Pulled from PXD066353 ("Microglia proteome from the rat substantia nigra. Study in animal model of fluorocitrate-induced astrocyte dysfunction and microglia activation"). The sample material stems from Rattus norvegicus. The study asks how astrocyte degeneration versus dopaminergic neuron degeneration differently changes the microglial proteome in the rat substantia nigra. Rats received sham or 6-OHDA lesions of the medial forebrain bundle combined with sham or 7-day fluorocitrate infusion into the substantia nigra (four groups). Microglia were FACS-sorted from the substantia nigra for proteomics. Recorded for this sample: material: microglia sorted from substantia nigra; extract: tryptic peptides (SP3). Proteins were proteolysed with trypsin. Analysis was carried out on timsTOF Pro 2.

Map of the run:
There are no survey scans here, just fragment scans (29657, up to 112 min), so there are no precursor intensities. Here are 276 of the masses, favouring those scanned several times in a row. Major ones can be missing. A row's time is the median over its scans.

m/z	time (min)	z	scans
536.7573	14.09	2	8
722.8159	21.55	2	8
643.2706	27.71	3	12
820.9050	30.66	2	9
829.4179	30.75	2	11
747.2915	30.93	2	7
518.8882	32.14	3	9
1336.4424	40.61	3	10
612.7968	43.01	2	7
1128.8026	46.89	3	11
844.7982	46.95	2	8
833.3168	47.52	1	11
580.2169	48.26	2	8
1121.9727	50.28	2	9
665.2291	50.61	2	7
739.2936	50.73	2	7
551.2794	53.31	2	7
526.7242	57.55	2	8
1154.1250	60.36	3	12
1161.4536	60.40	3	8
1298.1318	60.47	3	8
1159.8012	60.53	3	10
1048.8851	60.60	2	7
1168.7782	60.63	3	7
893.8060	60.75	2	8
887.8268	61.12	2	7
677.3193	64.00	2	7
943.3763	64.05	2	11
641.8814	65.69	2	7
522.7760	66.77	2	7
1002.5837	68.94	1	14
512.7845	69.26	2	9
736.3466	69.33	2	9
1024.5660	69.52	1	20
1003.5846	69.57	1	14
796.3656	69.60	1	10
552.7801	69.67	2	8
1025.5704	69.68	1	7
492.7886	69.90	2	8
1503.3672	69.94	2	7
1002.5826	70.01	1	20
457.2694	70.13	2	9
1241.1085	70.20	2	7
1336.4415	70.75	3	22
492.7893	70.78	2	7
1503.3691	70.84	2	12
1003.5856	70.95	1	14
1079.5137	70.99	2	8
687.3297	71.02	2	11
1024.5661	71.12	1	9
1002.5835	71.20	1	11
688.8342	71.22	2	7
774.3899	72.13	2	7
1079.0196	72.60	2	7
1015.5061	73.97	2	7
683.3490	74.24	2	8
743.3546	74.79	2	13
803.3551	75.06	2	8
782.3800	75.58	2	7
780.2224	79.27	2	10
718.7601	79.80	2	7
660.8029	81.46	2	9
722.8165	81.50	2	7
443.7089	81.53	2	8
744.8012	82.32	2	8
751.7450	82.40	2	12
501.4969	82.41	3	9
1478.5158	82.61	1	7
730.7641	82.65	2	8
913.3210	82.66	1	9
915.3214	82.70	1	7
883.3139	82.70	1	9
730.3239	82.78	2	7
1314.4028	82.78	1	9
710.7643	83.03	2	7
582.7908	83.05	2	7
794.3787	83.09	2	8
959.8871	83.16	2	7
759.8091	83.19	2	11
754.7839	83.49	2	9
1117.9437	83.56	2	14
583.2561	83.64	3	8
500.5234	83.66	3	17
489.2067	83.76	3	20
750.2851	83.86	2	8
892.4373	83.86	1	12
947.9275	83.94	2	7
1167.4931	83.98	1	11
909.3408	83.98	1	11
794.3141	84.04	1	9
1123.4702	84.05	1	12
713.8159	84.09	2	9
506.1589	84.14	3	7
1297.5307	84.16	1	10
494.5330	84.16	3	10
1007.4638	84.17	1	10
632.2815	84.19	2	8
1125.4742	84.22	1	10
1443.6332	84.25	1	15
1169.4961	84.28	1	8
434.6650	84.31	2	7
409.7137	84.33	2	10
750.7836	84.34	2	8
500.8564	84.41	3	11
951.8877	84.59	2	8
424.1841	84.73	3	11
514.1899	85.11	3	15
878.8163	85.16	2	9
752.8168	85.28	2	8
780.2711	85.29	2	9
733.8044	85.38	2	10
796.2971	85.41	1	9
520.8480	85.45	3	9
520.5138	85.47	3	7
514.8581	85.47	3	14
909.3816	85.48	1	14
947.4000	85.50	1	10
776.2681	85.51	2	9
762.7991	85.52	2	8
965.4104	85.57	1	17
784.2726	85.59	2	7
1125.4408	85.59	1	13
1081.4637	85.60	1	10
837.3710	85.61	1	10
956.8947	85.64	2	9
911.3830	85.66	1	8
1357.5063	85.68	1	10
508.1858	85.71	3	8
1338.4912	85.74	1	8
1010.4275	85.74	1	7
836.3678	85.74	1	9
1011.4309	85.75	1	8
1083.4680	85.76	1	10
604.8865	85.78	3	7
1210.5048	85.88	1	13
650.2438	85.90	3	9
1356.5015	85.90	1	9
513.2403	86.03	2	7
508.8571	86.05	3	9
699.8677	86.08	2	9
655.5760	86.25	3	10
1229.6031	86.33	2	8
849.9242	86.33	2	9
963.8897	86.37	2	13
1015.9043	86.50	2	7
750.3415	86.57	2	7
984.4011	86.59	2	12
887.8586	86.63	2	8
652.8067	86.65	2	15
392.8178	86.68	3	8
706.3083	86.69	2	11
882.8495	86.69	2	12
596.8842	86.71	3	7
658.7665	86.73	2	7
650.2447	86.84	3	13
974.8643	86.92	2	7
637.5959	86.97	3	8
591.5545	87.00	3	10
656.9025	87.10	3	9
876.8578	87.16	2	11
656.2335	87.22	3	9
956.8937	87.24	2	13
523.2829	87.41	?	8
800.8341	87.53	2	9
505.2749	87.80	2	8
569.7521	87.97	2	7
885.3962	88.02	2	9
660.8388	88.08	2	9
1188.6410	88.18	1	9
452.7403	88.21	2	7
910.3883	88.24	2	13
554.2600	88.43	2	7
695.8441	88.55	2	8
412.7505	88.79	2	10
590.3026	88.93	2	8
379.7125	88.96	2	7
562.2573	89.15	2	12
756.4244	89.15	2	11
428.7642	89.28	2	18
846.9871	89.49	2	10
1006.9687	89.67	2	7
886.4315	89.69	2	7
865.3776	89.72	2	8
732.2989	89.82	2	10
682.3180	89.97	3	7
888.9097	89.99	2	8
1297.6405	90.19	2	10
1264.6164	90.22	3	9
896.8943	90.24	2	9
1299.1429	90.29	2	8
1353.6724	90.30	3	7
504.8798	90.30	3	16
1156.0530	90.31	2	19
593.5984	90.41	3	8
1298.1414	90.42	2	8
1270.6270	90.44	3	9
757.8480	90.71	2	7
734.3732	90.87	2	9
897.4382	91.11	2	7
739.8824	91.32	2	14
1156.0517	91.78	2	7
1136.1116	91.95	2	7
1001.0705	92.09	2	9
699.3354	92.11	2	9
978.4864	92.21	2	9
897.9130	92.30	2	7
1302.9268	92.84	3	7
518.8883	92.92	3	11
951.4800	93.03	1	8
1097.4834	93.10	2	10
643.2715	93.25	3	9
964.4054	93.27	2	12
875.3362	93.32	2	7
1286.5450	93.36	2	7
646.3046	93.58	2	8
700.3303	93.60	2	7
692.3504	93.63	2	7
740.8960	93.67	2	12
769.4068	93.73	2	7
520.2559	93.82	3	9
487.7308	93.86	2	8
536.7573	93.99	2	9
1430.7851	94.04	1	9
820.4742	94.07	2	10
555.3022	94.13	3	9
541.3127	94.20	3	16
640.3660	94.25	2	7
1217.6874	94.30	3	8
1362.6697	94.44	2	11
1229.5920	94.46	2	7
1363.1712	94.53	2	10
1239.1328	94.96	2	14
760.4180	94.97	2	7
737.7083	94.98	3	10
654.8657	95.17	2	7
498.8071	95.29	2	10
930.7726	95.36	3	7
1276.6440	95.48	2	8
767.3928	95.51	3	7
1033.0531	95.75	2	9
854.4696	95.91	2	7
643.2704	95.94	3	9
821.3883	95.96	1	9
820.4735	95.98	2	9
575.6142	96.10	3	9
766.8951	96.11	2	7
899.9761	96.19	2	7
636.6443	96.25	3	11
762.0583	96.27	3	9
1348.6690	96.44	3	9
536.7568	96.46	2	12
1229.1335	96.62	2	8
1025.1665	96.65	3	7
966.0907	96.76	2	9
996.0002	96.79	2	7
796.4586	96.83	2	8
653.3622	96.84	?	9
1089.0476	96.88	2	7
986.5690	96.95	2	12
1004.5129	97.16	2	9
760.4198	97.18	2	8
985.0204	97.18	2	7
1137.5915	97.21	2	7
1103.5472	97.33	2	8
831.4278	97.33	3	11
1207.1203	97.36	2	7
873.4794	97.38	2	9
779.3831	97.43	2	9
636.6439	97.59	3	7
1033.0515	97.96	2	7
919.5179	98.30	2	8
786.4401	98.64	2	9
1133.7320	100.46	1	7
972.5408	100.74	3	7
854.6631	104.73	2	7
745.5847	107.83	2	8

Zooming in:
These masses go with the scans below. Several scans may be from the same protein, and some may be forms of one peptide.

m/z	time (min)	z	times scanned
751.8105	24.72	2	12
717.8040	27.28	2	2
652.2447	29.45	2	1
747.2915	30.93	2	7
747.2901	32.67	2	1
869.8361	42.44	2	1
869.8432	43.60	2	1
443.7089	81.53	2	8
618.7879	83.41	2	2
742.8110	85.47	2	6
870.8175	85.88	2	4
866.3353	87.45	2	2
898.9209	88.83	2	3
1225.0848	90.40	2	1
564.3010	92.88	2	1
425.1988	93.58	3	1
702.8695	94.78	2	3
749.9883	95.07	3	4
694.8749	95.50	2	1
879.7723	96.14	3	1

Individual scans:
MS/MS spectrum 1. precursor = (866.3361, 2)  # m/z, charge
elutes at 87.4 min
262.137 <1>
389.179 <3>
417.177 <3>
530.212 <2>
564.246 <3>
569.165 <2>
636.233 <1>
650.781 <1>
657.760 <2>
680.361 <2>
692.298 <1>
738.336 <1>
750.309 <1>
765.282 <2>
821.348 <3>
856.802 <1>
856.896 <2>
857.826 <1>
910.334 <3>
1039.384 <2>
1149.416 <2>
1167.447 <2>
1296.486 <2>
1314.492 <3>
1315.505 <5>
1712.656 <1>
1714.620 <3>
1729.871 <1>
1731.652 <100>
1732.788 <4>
Candidates, best first:
1) E(-h2o)C(cam)C(cam)HGDLLEC(cam)ADDR 40%
Peaks accounted for:
y5	636.233
y6	765.282
y11^2+	650.781
b4	569.165
prec-NH3^2+	857.826
prec	1731.652

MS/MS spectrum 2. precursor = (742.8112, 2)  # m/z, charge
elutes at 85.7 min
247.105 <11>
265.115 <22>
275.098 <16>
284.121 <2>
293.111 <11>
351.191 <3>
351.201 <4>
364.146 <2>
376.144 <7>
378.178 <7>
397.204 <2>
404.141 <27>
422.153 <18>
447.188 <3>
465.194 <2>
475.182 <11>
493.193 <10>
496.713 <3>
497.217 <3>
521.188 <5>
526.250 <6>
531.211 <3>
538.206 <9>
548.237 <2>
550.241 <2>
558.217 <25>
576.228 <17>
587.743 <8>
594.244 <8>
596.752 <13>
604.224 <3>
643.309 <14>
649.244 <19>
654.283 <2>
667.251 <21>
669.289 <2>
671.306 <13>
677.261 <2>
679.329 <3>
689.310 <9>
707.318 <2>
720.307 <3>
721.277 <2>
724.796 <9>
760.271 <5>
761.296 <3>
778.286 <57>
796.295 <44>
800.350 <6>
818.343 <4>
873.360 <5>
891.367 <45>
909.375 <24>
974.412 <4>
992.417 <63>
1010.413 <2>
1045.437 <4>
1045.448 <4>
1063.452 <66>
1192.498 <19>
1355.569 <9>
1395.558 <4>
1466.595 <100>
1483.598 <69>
Candidates, best first:
1) EYEATLE(-h2o)EC(cam)C(cam)AK 80%
2) EYEAT(-h2o)LEEC(cam)C(cam)AK 5%
Peaks accounted for (top candidate):
y3	378.178
y4	538.206
y5	667.251
y6	778.286
y7	891.367
y8	992.417
y8^2+	496.713
y9	1063.452
y10	1192.498
y10^2+	596.752
y11	1355.569
b2	293.111
b3	422.153
b4	493.193
b5	594.244
b6	707.318
b7	818.343
y4-NH3	521.188
y5-H2O	649.244
y6-H2O	760.271
y7-H2O	873.360
y8-H2O	974.412
y9-H2O	1045.448
y10-H2O^2+	587.743
y11-H2O^2+	669.289
b2-H2O	275.098
b3-H2O	404.141
b4-H2O	475.182
b5-H2O	576.228
b6-H2O	689.310
b7-H2O	800.350
a2	265.115
a4	465.194
a6	679.329
int(ATLE(-h2o))	397.204
y8^2+ isotope	497.217

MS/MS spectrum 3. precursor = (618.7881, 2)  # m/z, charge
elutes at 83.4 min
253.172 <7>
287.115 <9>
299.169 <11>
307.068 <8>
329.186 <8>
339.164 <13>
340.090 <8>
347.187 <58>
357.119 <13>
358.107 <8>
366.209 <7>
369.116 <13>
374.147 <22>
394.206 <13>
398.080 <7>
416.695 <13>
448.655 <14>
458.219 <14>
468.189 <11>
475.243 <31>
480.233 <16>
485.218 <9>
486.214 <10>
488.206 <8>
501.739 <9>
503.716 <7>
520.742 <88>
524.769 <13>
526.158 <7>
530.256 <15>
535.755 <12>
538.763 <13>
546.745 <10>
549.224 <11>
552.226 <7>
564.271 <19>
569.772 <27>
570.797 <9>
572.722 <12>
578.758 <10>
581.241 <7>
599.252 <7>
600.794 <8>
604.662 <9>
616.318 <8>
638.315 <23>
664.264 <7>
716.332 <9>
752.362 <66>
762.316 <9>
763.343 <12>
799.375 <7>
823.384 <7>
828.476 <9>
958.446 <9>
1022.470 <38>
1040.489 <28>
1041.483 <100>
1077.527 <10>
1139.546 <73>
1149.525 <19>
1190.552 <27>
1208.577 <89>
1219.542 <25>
Candidates, best first:
1) D(-h2o)VC(cam)KNYQEAK 90%
Peaks accounted for:
y3	347.187
y4	475.243
y5	638.315
y6	752.362
y8	1040.489
y8^2+	520.742
y9	1139.546
b3	357.119
b4	485.218
b5	599.252
b6	762.316
y3-H2O	329.186
y4-NH3	458.219
y8-H2O	1022.470
b4-NH3	468.189
b5-H2O	581.241

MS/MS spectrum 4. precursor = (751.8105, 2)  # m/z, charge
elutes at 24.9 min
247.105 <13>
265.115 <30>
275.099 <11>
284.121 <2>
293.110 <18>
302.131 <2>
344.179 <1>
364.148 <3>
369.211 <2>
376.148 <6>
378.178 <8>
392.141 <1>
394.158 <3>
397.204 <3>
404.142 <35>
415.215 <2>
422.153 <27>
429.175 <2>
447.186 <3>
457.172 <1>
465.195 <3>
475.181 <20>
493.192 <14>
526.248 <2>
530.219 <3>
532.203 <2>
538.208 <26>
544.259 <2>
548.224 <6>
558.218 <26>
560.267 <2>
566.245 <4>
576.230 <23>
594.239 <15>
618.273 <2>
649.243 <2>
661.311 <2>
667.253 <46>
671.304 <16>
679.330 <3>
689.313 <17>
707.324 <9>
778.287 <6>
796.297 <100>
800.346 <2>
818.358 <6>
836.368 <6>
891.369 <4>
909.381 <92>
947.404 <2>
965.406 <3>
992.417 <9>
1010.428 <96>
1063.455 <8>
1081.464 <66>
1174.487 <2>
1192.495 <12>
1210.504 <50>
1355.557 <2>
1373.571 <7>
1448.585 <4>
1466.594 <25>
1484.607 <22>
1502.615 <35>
Candidates, best first:
1) EYEATLEEC(cam)C(cam)AK 99%
Peaks accounted for:
y3	378.178
y4	538.208
y5	667.253
y6	796.297
y7	909.381
y8	1010.428
y9	1081.464
y10	1210.504
y11	1373.571
b2	293.110
b3	422.153
b4	493.192
b5	594.239
b6	707.324
b7	836.368
b8	965.406
y5-H2O	649.243
y6-H2O	778.287
y7-H2O	891.369
y8-H2O	992.417
y9-H2O	1063.455
y10-H2O	1192.495
y11-H2O	1355.557
b2-H2O	275.099
b3-H2O	404.142
b4-H2O	475.181
b5-H2O	576.230
b6-H2O	689.313
b7-H2O	818.358
b8-H2O	947.404
a2	265.115
a3	394.158
a4	465.195
a5	566.245
a6	679.330
prec	1502.615
int(TLE)	344.179
int(YEA)	364.148
int(EATL)	415.215
int(LEEC(cam))	532.203

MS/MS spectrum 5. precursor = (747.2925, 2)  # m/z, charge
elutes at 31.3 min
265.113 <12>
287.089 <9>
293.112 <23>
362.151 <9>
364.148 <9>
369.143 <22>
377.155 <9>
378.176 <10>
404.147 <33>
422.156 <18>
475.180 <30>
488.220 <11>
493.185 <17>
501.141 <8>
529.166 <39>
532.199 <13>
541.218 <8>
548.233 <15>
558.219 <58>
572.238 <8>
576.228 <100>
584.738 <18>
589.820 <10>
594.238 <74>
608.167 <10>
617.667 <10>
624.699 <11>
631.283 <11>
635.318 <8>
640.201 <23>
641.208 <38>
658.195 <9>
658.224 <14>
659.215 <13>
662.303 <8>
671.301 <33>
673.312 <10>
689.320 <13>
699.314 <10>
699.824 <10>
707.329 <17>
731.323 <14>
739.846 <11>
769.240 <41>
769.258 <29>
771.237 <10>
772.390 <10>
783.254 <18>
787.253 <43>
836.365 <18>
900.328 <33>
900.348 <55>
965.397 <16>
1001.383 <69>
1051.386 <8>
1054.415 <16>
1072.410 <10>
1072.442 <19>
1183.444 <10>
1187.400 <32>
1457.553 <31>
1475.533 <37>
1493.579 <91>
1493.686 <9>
Compared with scan 4, this peptide measures about 9.04 Da lighter. Shared peaks include that scan's b2, b3, b4, b5, b6, b7 and b8. Shifted by that mass: scan 4's y3 to 369.143, y4 to 529.166, y5 to 658.224, y6 to 787.253, y7 to 900.348.
Candidates, best first:
1) EYEATLEEC(cam)C(triox)AK 75%
Peaks accounted for:
y3	369.143
y4	529.166
y5	658.224
y6	787.253
y7	900.348
y8	1001.383
y9	1072.442
b2	293.112
b3	422.156
b4	493.185
b5	594.238
b6	707.329
b7	836.365
b8	965.397
y5-H2O	640.201
y6-H2O	769.258
y9-H2O	1054.415
y10-H2O	1183.444
b3-H2O	404.147
b4-H2O	475.180
b5-H2O	576.228
b6-H2O	689.320
a2	265.113
prec	1493.579
int(YEA)	364.148

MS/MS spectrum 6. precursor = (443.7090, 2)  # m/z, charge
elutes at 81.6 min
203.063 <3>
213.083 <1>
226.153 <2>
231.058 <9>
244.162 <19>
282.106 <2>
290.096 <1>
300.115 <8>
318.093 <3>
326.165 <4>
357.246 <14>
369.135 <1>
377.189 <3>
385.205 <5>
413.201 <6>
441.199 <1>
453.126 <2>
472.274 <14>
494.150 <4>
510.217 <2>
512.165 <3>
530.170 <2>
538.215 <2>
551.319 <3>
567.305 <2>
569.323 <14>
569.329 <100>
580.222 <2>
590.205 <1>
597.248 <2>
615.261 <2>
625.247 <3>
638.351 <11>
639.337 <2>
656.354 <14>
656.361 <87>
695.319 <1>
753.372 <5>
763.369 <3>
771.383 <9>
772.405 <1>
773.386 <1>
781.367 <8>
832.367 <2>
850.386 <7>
Candidates, best first:
1) DDSPDLPK 99%
Peaks accounted for:
y2	244.162
y3	357.246
y4	472.274
y5	569.329
y6	656.361
y7	771.383
b2	231.058
b3	318.093
b5	530.170
y2-H2O	226.153
y5-H2O	551.319
y6-H2O	638.351
y6-NH3	639.337
y7-H2O	753.372
y7-H2O^2+	377.189
b5-H2O	512.165
b6-H2O	625.247
a2	203.063
a3	290.096
int(SPDL)	413.201

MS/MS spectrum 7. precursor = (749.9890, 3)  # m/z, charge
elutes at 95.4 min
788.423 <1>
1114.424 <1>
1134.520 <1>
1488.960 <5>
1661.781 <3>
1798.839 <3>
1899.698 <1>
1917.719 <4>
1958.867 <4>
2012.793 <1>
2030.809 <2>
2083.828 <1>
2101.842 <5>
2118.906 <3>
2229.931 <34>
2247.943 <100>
Candidates, best first:
1) EC(cam)C(cam)HGDLLEC(cam)ADDRADLAK 99%
Peaks accounted for:
y7	788.423
y10	1134.520
y15	1661.781
y16	1798.839
y17	1958.867
y18	2118.906
b9	1114.424
b16	1917.719
b17	2030.809
b18	2101.842
b16-H2O	1899.698
b17-H2O	2012.793
b18-H2O	2083.828
prec	2247.943

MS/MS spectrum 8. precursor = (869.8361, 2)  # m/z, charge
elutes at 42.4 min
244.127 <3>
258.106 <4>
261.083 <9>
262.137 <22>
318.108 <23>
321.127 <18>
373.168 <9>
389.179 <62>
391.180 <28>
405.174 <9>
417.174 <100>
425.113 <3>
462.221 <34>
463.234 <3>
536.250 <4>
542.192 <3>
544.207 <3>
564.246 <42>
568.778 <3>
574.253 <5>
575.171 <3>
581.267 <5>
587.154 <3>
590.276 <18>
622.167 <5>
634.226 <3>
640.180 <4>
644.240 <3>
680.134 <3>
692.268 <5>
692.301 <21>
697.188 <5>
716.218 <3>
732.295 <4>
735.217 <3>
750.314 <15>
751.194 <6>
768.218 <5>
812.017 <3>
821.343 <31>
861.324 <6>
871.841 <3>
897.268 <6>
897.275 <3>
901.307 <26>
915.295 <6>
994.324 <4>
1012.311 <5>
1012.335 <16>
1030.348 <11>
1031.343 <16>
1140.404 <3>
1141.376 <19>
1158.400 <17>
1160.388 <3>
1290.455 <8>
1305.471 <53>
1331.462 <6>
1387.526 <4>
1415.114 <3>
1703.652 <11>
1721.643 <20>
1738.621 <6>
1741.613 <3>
Candidates, best first:
1) YNGVFQEC(triox)C(cam)QAEDK 90%
Peaks accounted for:
y2	262.137
y3	391.180
y4	462.221
y5	590.276
y6	750.314
y7	901.307
y8	1030.348
y9	1158.400
y10	1305.471
b5	581.267
y2-H2O	244.127
y3-H2O	373.168
y6-H2O	732.295
y8-H2O	1012.335
y9-H2O	1140.404
y9-NH3	1141.376
y10-H2O^2+	644.240
y11-NH3	1387.526
b2-NH3	261.083
b3-NH3	318.108
b4-NH3	417.174
b5-NH3	564.246
b6-NH3	692.301
b7-NH3	821.343
b11-NH3	1331.462
prec-NH3^2+	861.324
int(QE)	258.106
int(FQE)	405.174

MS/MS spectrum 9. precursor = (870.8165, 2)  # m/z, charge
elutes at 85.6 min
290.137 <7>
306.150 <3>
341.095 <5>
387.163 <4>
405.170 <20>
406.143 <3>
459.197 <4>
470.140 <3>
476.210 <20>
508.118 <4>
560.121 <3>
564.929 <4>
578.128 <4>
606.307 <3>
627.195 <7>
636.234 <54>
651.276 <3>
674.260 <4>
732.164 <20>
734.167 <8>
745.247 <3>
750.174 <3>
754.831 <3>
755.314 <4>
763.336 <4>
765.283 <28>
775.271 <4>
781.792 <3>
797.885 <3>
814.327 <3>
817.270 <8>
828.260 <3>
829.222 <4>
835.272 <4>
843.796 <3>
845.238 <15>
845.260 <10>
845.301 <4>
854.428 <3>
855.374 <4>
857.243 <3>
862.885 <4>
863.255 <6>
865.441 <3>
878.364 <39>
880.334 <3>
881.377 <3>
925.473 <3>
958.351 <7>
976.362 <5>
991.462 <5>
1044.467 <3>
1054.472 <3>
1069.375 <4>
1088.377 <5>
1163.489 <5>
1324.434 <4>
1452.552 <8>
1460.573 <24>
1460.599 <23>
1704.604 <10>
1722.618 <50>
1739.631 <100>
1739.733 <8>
Candidates, best first:
1) EC(triox)C(cam)HGDLLEC(cam)ADDR 90%
Peaks accounted for:
y3	405.170
y4	476.210
y5	636.234
y6	765.283
y7	878.364
y8	991.462
y10	1163.489
y12	1460.599
b4	578.128
b6	750.174
b7	863.255
b8	976.362
y3-H2O	387.163
b4-H2O	560.121
b6-H2O	732.164
b7-H2O	845.260
b8-H2O	958.351
a7	835.272
int(C(cam)HGD)	470.140

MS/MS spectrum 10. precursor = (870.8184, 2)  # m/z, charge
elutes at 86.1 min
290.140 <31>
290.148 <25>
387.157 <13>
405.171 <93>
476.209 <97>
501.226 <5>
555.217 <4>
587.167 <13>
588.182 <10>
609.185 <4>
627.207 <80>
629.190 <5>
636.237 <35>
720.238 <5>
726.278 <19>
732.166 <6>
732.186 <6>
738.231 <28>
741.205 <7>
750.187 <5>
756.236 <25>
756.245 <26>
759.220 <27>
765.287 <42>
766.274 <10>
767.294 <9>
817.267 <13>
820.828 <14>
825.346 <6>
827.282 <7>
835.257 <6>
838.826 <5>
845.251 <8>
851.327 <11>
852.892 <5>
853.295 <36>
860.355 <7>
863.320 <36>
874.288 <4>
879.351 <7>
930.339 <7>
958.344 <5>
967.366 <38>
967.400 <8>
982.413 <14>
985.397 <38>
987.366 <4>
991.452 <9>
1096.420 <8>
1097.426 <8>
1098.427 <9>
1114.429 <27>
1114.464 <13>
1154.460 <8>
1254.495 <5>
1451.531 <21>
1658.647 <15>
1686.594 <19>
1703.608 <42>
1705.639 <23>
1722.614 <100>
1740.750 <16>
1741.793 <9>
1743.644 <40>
Relative to scan 7, the neutral mass is about 507.32 Da lighter. The peaks in common include scan 7's b9. Shifted by that mass: that scan's y10 to 627.207 (y5 here), y15 to 1154.460 (y10 here), y17 to 1451.531 (y12 here).
Candidates, best first:
1) EC(cam)C(cam)HGDLLEC(triox)ADDR 90%
Peaks accounted for:
y2	290.148
y3	405.171
y4	476.209
y5	627.207
y6	756.245
y8	982.413
y9	1097.426
y10	1154.460
y12	1451.531
y12^2+	726.278
b4	587.167
b6	759.220
b8	985.397
b9	1114.429
y3-H2O	387.157
y5-H2O	609.185
y6-H2O	738.231
y7-H2O	851.327
b6-H2O	741.205
b8-H2O	967.366
b9-H2O	1096.420
y9 isotope	1098.427

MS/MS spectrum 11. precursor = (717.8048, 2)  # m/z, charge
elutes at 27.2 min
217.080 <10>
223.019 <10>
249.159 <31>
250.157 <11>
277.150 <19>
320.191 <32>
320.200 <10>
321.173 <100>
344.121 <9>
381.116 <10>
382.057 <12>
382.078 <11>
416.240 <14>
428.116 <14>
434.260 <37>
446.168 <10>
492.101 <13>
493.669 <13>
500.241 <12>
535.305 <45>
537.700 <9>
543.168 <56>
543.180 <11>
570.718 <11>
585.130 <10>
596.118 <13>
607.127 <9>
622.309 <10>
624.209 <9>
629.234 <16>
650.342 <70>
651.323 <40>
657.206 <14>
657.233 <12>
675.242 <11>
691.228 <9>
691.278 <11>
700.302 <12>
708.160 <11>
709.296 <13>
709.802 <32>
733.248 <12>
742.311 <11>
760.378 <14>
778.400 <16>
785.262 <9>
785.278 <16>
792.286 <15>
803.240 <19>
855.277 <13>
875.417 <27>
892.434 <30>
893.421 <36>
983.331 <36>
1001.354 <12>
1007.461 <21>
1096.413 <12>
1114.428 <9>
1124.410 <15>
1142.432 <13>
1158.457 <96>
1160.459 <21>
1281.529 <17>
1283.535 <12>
Candidates, best first:
1) YIC(triox)DNQDTISSK 90%
Peaks accounted for:
y3	321.173
y4	434.260
y5	535.305
y6	650.342
y7	778.400
y8	892.434
y9	1007.461
y10	1158.457
b2	277.150
b4	543.180
b5	657.206
b6	785.278
b8	1001.354
b9	1114.428
y7-H2O	760.378
y8-NH3	875.417
y10-H2O^2+	570.718
b8-H2O	983.331
b9-H2O	1096.413
a2	249.159
prec-NH3^2+	709.296
int(DT)	217.080

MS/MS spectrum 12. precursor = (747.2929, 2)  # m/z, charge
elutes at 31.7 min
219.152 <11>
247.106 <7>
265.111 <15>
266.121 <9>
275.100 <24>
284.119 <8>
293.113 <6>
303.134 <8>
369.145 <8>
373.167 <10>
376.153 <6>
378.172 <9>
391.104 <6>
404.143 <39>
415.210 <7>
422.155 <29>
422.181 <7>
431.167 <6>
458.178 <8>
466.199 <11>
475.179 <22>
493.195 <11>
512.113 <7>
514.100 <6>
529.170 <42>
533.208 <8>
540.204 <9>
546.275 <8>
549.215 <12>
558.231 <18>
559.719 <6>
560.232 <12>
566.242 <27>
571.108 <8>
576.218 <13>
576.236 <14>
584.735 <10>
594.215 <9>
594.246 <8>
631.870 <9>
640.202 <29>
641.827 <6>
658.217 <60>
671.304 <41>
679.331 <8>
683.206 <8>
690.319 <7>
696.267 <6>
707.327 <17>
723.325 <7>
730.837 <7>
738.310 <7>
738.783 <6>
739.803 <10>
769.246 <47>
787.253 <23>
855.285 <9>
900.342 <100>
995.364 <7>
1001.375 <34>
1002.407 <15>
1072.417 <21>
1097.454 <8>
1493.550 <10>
Against scan 4, the neutral mass is about 9.04 Da lighter. The peaks in common include scan 4's b2, b3, b4, b5 and b6. Shifted by that mass: that scan's y3 to 369.145, y4 to 529.170, y5 to 658.217, y6 to 787.253, y7 to 900.342.
Candidates, best first:
1) EYEATLEEC(cam)C(triox)AK 85%
Peaks accounted for:
y3	369.145
y4	529.170
y5	658.217
y6	787.253
y7	900.342
y8	1001.375
y9	1072.417
b2	293.113
b3	422.155
b4	493.195
b5	594.246
b6	707.327
y5-H2O	640.202
y6-H2O	769.246
b2-H2O	275.100
b3-H2O	404.143
b4-H2O	475.179
b5-H2O	576.236
a5	566.242
a6	679.331
prec-NH3^2+	738.783
int(EC(cam)C(triox)A)	512.113

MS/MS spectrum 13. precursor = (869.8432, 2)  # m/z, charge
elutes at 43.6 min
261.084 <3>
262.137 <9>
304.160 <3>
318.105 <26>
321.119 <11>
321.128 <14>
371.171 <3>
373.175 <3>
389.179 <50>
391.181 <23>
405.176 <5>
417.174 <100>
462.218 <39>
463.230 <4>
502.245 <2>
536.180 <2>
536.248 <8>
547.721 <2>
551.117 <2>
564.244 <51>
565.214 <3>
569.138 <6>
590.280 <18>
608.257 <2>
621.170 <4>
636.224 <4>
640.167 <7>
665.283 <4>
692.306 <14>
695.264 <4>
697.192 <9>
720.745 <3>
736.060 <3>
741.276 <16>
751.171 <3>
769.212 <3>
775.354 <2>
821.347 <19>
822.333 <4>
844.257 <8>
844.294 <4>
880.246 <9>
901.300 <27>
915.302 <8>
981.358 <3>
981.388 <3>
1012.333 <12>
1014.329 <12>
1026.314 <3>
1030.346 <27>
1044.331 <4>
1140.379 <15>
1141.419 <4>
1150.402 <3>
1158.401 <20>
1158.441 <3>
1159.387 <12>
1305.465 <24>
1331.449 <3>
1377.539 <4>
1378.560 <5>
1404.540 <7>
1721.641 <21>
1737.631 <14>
The same precursor as scan 8. A modification may sit on another residue here, which would move the fragments between the two sites. The peaks in common include scan 8's y2, y3, y4, y5, y7, y8, y9 and y10.
Candidates, best first:
1) YNGVFQEC(cam)C(triox)QAEDK 90%
Peaks accounted for:
y2	262.137
y3	391.181
y4	462.218
y5	590.280
y6	741.276
y7	901.300
y8	1030.346
y9	1158.401
y10	1305.465
y11	1404.540
y3-H2O	373.175
y8-H2O	1012.333
y9-H2O	1140.379
b2-NH3	261.084
b3-NH3	318.105
b4-NH3	417.174
b5-NH3	564.244
b6-NH3	692.306
b7-NH3	821.347
b8-NH3	981.388
b11-NH3	1331.449
int(FQE)	405.176

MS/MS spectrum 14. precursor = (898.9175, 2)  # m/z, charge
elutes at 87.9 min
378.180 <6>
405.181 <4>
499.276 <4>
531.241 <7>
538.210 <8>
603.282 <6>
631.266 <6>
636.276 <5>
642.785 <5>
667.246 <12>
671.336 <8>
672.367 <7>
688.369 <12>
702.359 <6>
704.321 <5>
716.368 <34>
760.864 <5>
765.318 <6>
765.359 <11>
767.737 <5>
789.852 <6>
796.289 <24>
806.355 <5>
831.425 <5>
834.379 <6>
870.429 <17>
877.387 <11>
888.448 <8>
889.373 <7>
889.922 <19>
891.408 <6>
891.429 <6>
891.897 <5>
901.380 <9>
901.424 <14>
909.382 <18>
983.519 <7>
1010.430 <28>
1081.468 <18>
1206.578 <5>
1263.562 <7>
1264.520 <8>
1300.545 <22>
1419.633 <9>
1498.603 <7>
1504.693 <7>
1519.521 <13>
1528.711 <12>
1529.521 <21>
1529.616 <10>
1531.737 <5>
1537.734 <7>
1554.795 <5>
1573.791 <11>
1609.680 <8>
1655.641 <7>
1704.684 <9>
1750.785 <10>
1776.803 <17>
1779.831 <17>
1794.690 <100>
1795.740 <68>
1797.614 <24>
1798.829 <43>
Compared with scan 4, the neutral mass is about 294.21 Da heavier. Recurring here: scan 4's y3, y4, y5, y6, y7, y8 and y9. Moved by the same mass: scan 4's b3 to 716.368 (b6 here), b5 to 888.448 (b8 here).
Candidates, best first:
1) LAKE(-h2o)YEATLEEC(cam)C(cam)AK 55%
2) LAKEYE(-h2o)ATLEEC(cam)C(cam)AK 30%
Peaks accounted for (top candidate):
y3	378.180
y4	538.210
y5	667.246
y6	796.289
y7	909.382
y8	1010.430
y9	1081.468
b6	716.368
b8	888.448
b12	1419.633
b8-H2O	870.429
b9-H2O	983.519
a6	688.369
prec-H2O^2+	889.922

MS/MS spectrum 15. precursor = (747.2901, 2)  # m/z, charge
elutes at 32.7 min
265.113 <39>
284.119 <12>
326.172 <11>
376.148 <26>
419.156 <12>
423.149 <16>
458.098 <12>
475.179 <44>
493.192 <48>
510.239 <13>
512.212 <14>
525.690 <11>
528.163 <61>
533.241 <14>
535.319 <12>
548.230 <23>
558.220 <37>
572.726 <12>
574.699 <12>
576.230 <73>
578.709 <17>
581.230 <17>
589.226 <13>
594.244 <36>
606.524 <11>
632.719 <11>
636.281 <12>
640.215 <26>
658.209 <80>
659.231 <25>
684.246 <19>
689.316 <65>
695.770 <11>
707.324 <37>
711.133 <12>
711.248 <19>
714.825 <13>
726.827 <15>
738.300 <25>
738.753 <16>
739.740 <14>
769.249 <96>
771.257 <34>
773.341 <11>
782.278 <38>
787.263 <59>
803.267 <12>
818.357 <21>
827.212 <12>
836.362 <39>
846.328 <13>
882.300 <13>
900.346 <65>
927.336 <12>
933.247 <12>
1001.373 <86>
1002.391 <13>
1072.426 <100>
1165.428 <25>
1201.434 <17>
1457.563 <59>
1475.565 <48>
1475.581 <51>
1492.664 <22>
Candidates, best first: unknown

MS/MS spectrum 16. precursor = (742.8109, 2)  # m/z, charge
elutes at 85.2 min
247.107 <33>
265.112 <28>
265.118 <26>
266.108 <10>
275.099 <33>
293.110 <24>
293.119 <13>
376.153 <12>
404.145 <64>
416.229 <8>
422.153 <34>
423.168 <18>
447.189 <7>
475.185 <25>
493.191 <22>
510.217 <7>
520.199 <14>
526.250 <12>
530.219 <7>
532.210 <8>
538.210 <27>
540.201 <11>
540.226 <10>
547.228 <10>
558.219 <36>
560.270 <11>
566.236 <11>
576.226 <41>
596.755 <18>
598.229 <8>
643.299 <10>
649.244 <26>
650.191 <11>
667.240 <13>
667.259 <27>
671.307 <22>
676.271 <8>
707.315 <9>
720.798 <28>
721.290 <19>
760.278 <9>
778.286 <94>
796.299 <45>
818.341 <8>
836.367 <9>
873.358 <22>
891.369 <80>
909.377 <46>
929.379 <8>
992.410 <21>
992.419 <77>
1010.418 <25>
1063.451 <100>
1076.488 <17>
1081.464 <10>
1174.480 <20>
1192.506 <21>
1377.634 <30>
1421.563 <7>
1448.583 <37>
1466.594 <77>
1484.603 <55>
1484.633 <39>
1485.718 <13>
Candidates, best first: unknown

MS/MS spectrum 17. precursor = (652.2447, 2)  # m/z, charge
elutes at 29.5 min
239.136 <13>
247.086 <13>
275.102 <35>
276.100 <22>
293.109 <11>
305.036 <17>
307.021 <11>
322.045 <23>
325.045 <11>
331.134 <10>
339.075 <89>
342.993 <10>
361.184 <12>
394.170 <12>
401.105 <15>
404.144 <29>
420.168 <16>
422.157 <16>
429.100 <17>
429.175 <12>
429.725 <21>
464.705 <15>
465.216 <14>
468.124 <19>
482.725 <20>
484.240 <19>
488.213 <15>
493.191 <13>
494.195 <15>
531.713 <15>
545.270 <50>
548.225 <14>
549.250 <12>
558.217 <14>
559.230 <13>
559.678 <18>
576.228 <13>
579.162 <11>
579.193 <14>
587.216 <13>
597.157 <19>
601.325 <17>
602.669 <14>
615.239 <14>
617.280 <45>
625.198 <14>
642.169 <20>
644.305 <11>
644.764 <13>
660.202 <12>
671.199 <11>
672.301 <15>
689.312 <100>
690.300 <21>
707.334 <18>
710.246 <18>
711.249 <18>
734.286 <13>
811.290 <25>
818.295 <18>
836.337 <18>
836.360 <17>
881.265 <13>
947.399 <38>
Compared with scan 4, the neutral mass is about 199.13 Da lighter. The peaks in common include scan 4's b2, b3, b4, b6 and b7. Moved by the same mass: that scan's y4 to 339.075 (y2 here), y5 to 468.124 (y3 here), y6 to 597.157 (y4 here), y7 to 710.246 (y5 here), y8 to 811.290 (y6 here).
Candidates, best first:
1) EYEATLEEC(cam)C(cam) 99%
Peaks accounted for:
y2	339.075
y3	468.124
y4	597.157
y5	710.246
y6	811.290
b2	293.109
b3	422.157
b4	493.191
b6	707.334
b7	836.360
y4-H2O	579.162
b2-H2O	275.102
b3-H2O	404.144
b5-H2O	576.228
b6-H2O	689.312
b8-H2O	947.399

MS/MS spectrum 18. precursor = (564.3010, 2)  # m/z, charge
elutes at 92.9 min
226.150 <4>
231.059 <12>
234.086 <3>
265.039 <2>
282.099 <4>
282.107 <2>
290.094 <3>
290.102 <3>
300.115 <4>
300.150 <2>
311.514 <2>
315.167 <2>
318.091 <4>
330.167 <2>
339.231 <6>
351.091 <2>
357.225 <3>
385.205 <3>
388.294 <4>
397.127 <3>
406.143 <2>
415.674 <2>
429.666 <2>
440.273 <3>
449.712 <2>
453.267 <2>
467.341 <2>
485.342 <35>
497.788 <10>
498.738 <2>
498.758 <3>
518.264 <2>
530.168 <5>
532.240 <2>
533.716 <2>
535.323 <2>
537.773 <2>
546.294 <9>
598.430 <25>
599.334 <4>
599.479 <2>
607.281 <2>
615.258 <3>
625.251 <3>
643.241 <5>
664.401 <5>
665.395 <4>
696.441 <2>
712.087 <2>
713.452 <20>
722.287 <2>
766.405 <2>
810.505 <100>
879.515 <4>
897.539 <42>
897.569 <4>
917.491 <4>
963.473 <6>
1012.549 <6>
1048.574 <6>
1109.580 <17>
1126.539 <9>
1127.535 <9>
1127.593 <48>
Compared with scan 6, this peptide measures about 241.18 Da heavier. Shared peaks include that scan's b2, b3 and b5. Shifted by that mass: scan 6's y2 to 485.342 (y4 here), y3 to 598.430 (y5 here), y4 to 713.452 (y6 here), y5 to 810.505 (y7 here), y6 to 897.539 (y8 here).
Candidates, best first:
1) DDSPDLPKLK 99%
Peaks accounted for:
y3	388.294
y4	485.342
y5	598.430
y6	713.452
y6^2+	357.225
y7	810.505
y8	897.539
y9	1012.549
b2	231.059
b3	318.091
b5	530.168
b6	643.241
y6-NH3	696.441
y8-H2O	879.515
y8-H2O^2+	440.273
y9-H2O^2+	497.788
b4-H2O	397.127
b6-H2O	625.251
b7-H2O	722.287
b9-H2O	963.473
a3	290.102
a6	615.258
prec	1127.593
int(DSP-H2O)	282.107
int(DSP)	300.115
int(PDLPKL)	664.401

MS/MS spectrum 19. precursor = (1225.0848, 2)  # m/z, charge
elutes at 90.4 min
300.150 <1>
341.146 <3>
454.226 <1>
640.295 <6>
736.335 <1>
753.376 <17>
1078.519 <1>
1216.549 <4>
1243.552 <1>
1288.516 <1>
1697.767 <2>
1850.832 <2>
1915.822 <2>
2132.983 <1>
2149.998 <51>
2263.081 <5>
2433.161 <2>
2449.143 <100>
Candidates, best first:
1) DAIPENLPPLTADFAEDKDVC(triox)K 30%
Peaks accounted for:
y19	2149.998
y20	2263.081
b3	300.150
b6	640.295
b7	753.376
y19-NH3	2132.983
prec-NH3^2+	1216.549
prec	2449.143
int(PEN)	341.146

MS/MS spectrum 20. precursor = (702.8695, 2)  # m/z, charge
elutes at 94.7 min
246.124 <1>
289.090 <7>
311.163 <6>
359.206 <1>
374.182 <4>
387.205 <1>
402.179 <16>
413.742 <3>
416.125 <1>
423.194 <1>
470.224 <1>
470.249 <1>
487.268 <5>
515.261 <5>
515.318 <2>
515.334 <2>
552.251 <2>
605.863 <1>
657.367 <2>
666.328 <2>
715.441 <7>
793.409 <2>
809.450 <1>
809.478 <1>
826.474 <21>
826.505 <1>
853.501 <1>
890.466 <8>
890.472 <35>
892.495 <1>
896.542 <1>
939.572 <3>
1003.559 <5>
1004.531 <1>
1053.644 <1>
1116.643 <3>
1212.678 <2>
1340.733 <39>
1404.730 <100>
Candidates, best first:
1) GAC(cam)LLPKIETM(ox)R 99%
Peaks accounted for:
y3	423.194
y4	552.251
y6	793.409
y7	890.472
y8	1003.559
y9	1116.643
b4	402.179
b5	515.261
b8	853.501
y7-CH4SO	826.474
y10-CH4SO	1212.678
a4	374.182
a5	487.268
prec	1404.730
int(C(cam)LL)	387.205

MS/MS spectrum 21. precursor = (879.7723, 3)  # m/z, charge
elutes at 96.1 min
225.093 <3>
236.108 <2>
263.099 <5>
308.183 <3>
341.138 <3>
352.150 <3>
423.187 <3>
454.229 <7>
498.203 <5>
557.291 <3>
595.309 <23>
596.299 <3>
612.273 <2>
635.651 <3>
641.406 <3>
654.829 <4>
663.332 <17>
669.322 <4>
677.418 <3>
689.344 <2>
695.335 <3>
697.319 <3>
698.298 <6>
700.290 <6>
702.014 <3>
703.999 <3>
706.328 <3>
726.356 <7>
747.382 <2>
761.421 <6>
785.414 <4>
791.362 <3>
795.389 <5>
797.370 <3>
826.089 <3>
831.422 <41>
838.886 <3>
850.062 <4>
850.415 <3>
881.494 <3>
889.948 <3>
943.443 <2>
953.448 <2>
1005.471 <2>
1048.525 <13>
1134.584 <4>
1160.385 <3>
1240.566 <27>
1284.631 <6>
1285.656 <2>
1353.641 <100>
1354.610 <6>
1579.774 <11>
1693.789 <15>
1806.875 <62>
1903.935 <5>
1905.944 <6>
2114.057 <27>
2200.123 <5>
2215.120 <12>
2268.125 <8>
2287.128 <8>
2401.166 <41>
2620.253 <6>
Candidates, best first:
1) SHC(cam)IAEVEKDAIPENLPPLTADFA 90%
Peaks accounted for:
y3	352.150
y4	423.187
y8	831.422
y12	1284.631
b6	698.298
b7	797.370
b11	1240.566
b12	1353.641
b15	1693.789
b16	1806.875
b17	1903.935
b19	2114.057
b20	2215.120
b22	2401.166
b11-NH3^2+	612.273
b15-NH3^2+	838.886
b17-H2O^2+	943.443
b19-H2O^2+	1048.525
b21-H2O	2268.125
b21-H2O^2+	1134.584
int(IPEN)	454.229
int(PPLTAD)	595.309

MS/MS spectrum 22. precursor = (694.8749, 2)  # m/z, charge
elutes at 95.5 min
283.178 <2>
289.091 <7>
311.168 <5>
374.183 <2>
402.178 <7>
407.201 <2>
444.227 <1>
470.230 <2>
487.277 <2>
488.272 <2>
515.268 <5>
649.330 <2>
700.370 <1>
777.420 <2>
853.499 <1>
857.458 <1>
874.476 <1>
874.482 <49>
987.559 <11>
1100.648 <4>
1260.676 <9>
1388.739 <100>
Relative to scan 20, this peptide measures about 15.99 Da lighter. Recurring here: scan 20's b4, b5 and b8. Moved by the same mass: that scan's y3 to 407.201, y6 to 777.420, y7 to 874.482, y8 to 987.559, y9 to 1100.648.
Candidates, best first:
1) GAC(cam)LLPKIETMR 99%
Peaks accounted for:
y3	407.201
y5	649.330
y6	777.420
y7	874.482
y8	987.559
y9	1100.648
y10	1260.676
b3	289.091
b4	402.178
b5	515.268
b8	853.499
y7-NH3	857.458
a4	374.183
prec	1388.739
int(PKIETM)	700.370

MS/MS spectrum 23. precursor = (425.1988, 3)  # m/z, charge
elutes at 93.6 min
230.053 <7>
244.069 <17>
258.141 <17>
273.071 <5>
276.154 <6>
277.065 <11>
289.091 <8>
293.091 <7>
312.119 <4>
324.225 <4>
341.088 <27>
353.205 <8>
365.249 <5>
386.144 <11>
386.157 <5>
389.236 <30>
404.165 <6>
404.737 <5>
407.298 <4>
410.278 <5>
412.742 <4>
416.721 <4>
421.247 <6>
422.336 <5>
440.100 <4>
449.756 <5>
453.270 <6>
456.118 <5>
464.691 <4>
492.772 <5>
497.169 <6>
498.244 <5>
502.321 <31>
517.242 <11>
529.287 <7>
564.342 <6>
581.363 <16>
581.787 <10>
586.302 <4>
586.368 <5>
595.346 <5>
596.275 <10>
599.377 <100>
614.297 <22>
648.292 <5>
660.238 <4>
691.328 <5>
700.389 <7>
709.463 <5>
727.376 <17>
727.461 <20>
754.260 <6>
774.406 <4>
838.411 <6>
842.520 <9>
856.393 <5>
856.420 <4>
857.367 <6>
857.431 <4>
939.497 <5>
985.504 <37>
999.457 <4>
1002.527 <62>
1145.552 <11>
Candidates, best first: unknown

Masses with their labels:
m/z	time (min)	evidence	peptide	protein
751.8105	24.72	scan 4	EYEATLEEC(cam)C(cam)AK	ALB of Bos taurus, a contaminant
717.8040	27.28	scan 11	YIC(triox)DNQDTISSK	ALB of Bos taurus, a contaminant
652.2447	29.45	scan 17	EYEATLEEC(cam)C(cam)	ALB of Bos taurus, a contaminant
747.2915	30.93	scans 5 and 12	EYEATLEEC(cam)C(triox)AK	ALB of Bos taurus, a contaminant
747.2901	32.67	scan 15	unlabelled	-
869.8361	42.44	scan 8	YNGVFQEC(triox)C(cam)QAEDK	ALB of Bos taurus, a contaminant
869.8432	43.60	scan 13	YNGVFQEC(cam)C(triox)QAEDK	ALB of Bos taurus, a contaminant
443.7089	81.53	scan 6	DDSPDLPK	ALB of Bos taurus, a contaminant
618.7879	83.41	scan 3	D(-h2o)VC(cam)KNYQEAK	ALB of Bos taurus, a contaminant
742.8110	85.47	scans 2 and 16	EYEATLE(-h2o)EC(cam)C(cam)AK (site uncertain)	ALB of Bos taurus, a contaminant
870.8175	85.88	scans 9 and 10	EC(cam)C(cam)HGDLLEC(triox)ADDR	ALB of Bos taurus, a contaminant
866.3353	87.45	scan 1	E(-h2o)C(cam)C(cam)HGDLLEC(cam)ADDR (only a guess)	ALB of Bos taurus, a contaminant, if the peptide is right
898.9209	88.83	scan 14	LAKE(-h2o)YEATLEEC(cam)C(cam)AK (site uncertain)	ALB of Bos taurus, a contaminant
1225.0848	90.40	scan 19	DAIPENLPPLTADFAEDKDVC(triox)K (only a guess)	ALB of Bos taurus, a contaminant, if the peptide is right
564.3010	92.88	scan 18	DDSPDLPKLK	ALB of Bos taurus, a contaminant
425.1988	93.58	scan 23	unlabelled	-
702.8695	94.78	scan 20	GAC(cam)LLPKIETM(ox)R	ALB of Bos taurus, a contaminant
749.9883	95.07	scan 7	EC(cam)C(cam)HGDLLEC(cam)ADDRADLAK	ALB of Bos taurus, a contaminant
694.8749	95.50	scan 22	GAC(cam)LLPKIETMR	ALB of Bos taurus, a contaminant
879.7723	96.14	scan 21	SHC(cam)IAEVEKDAIPENLPPLTADFA	ALB of Bos taurus, a contaminant

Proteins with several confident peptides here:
- Scans 2, 3, 4, 6, 7, 8, 9, 10, 11, 12, 13, 14, 17, 18, 20, 21 and 22: 12 peptides of Albumin (ALB, P02769, Bos taurus), a common contaminant. These scans cover residues 131-140, 184-209, 267-297, 310-333, 337-346 and 372-386 of its 607 residues. Scans 1, 5 and 19 may belong here too.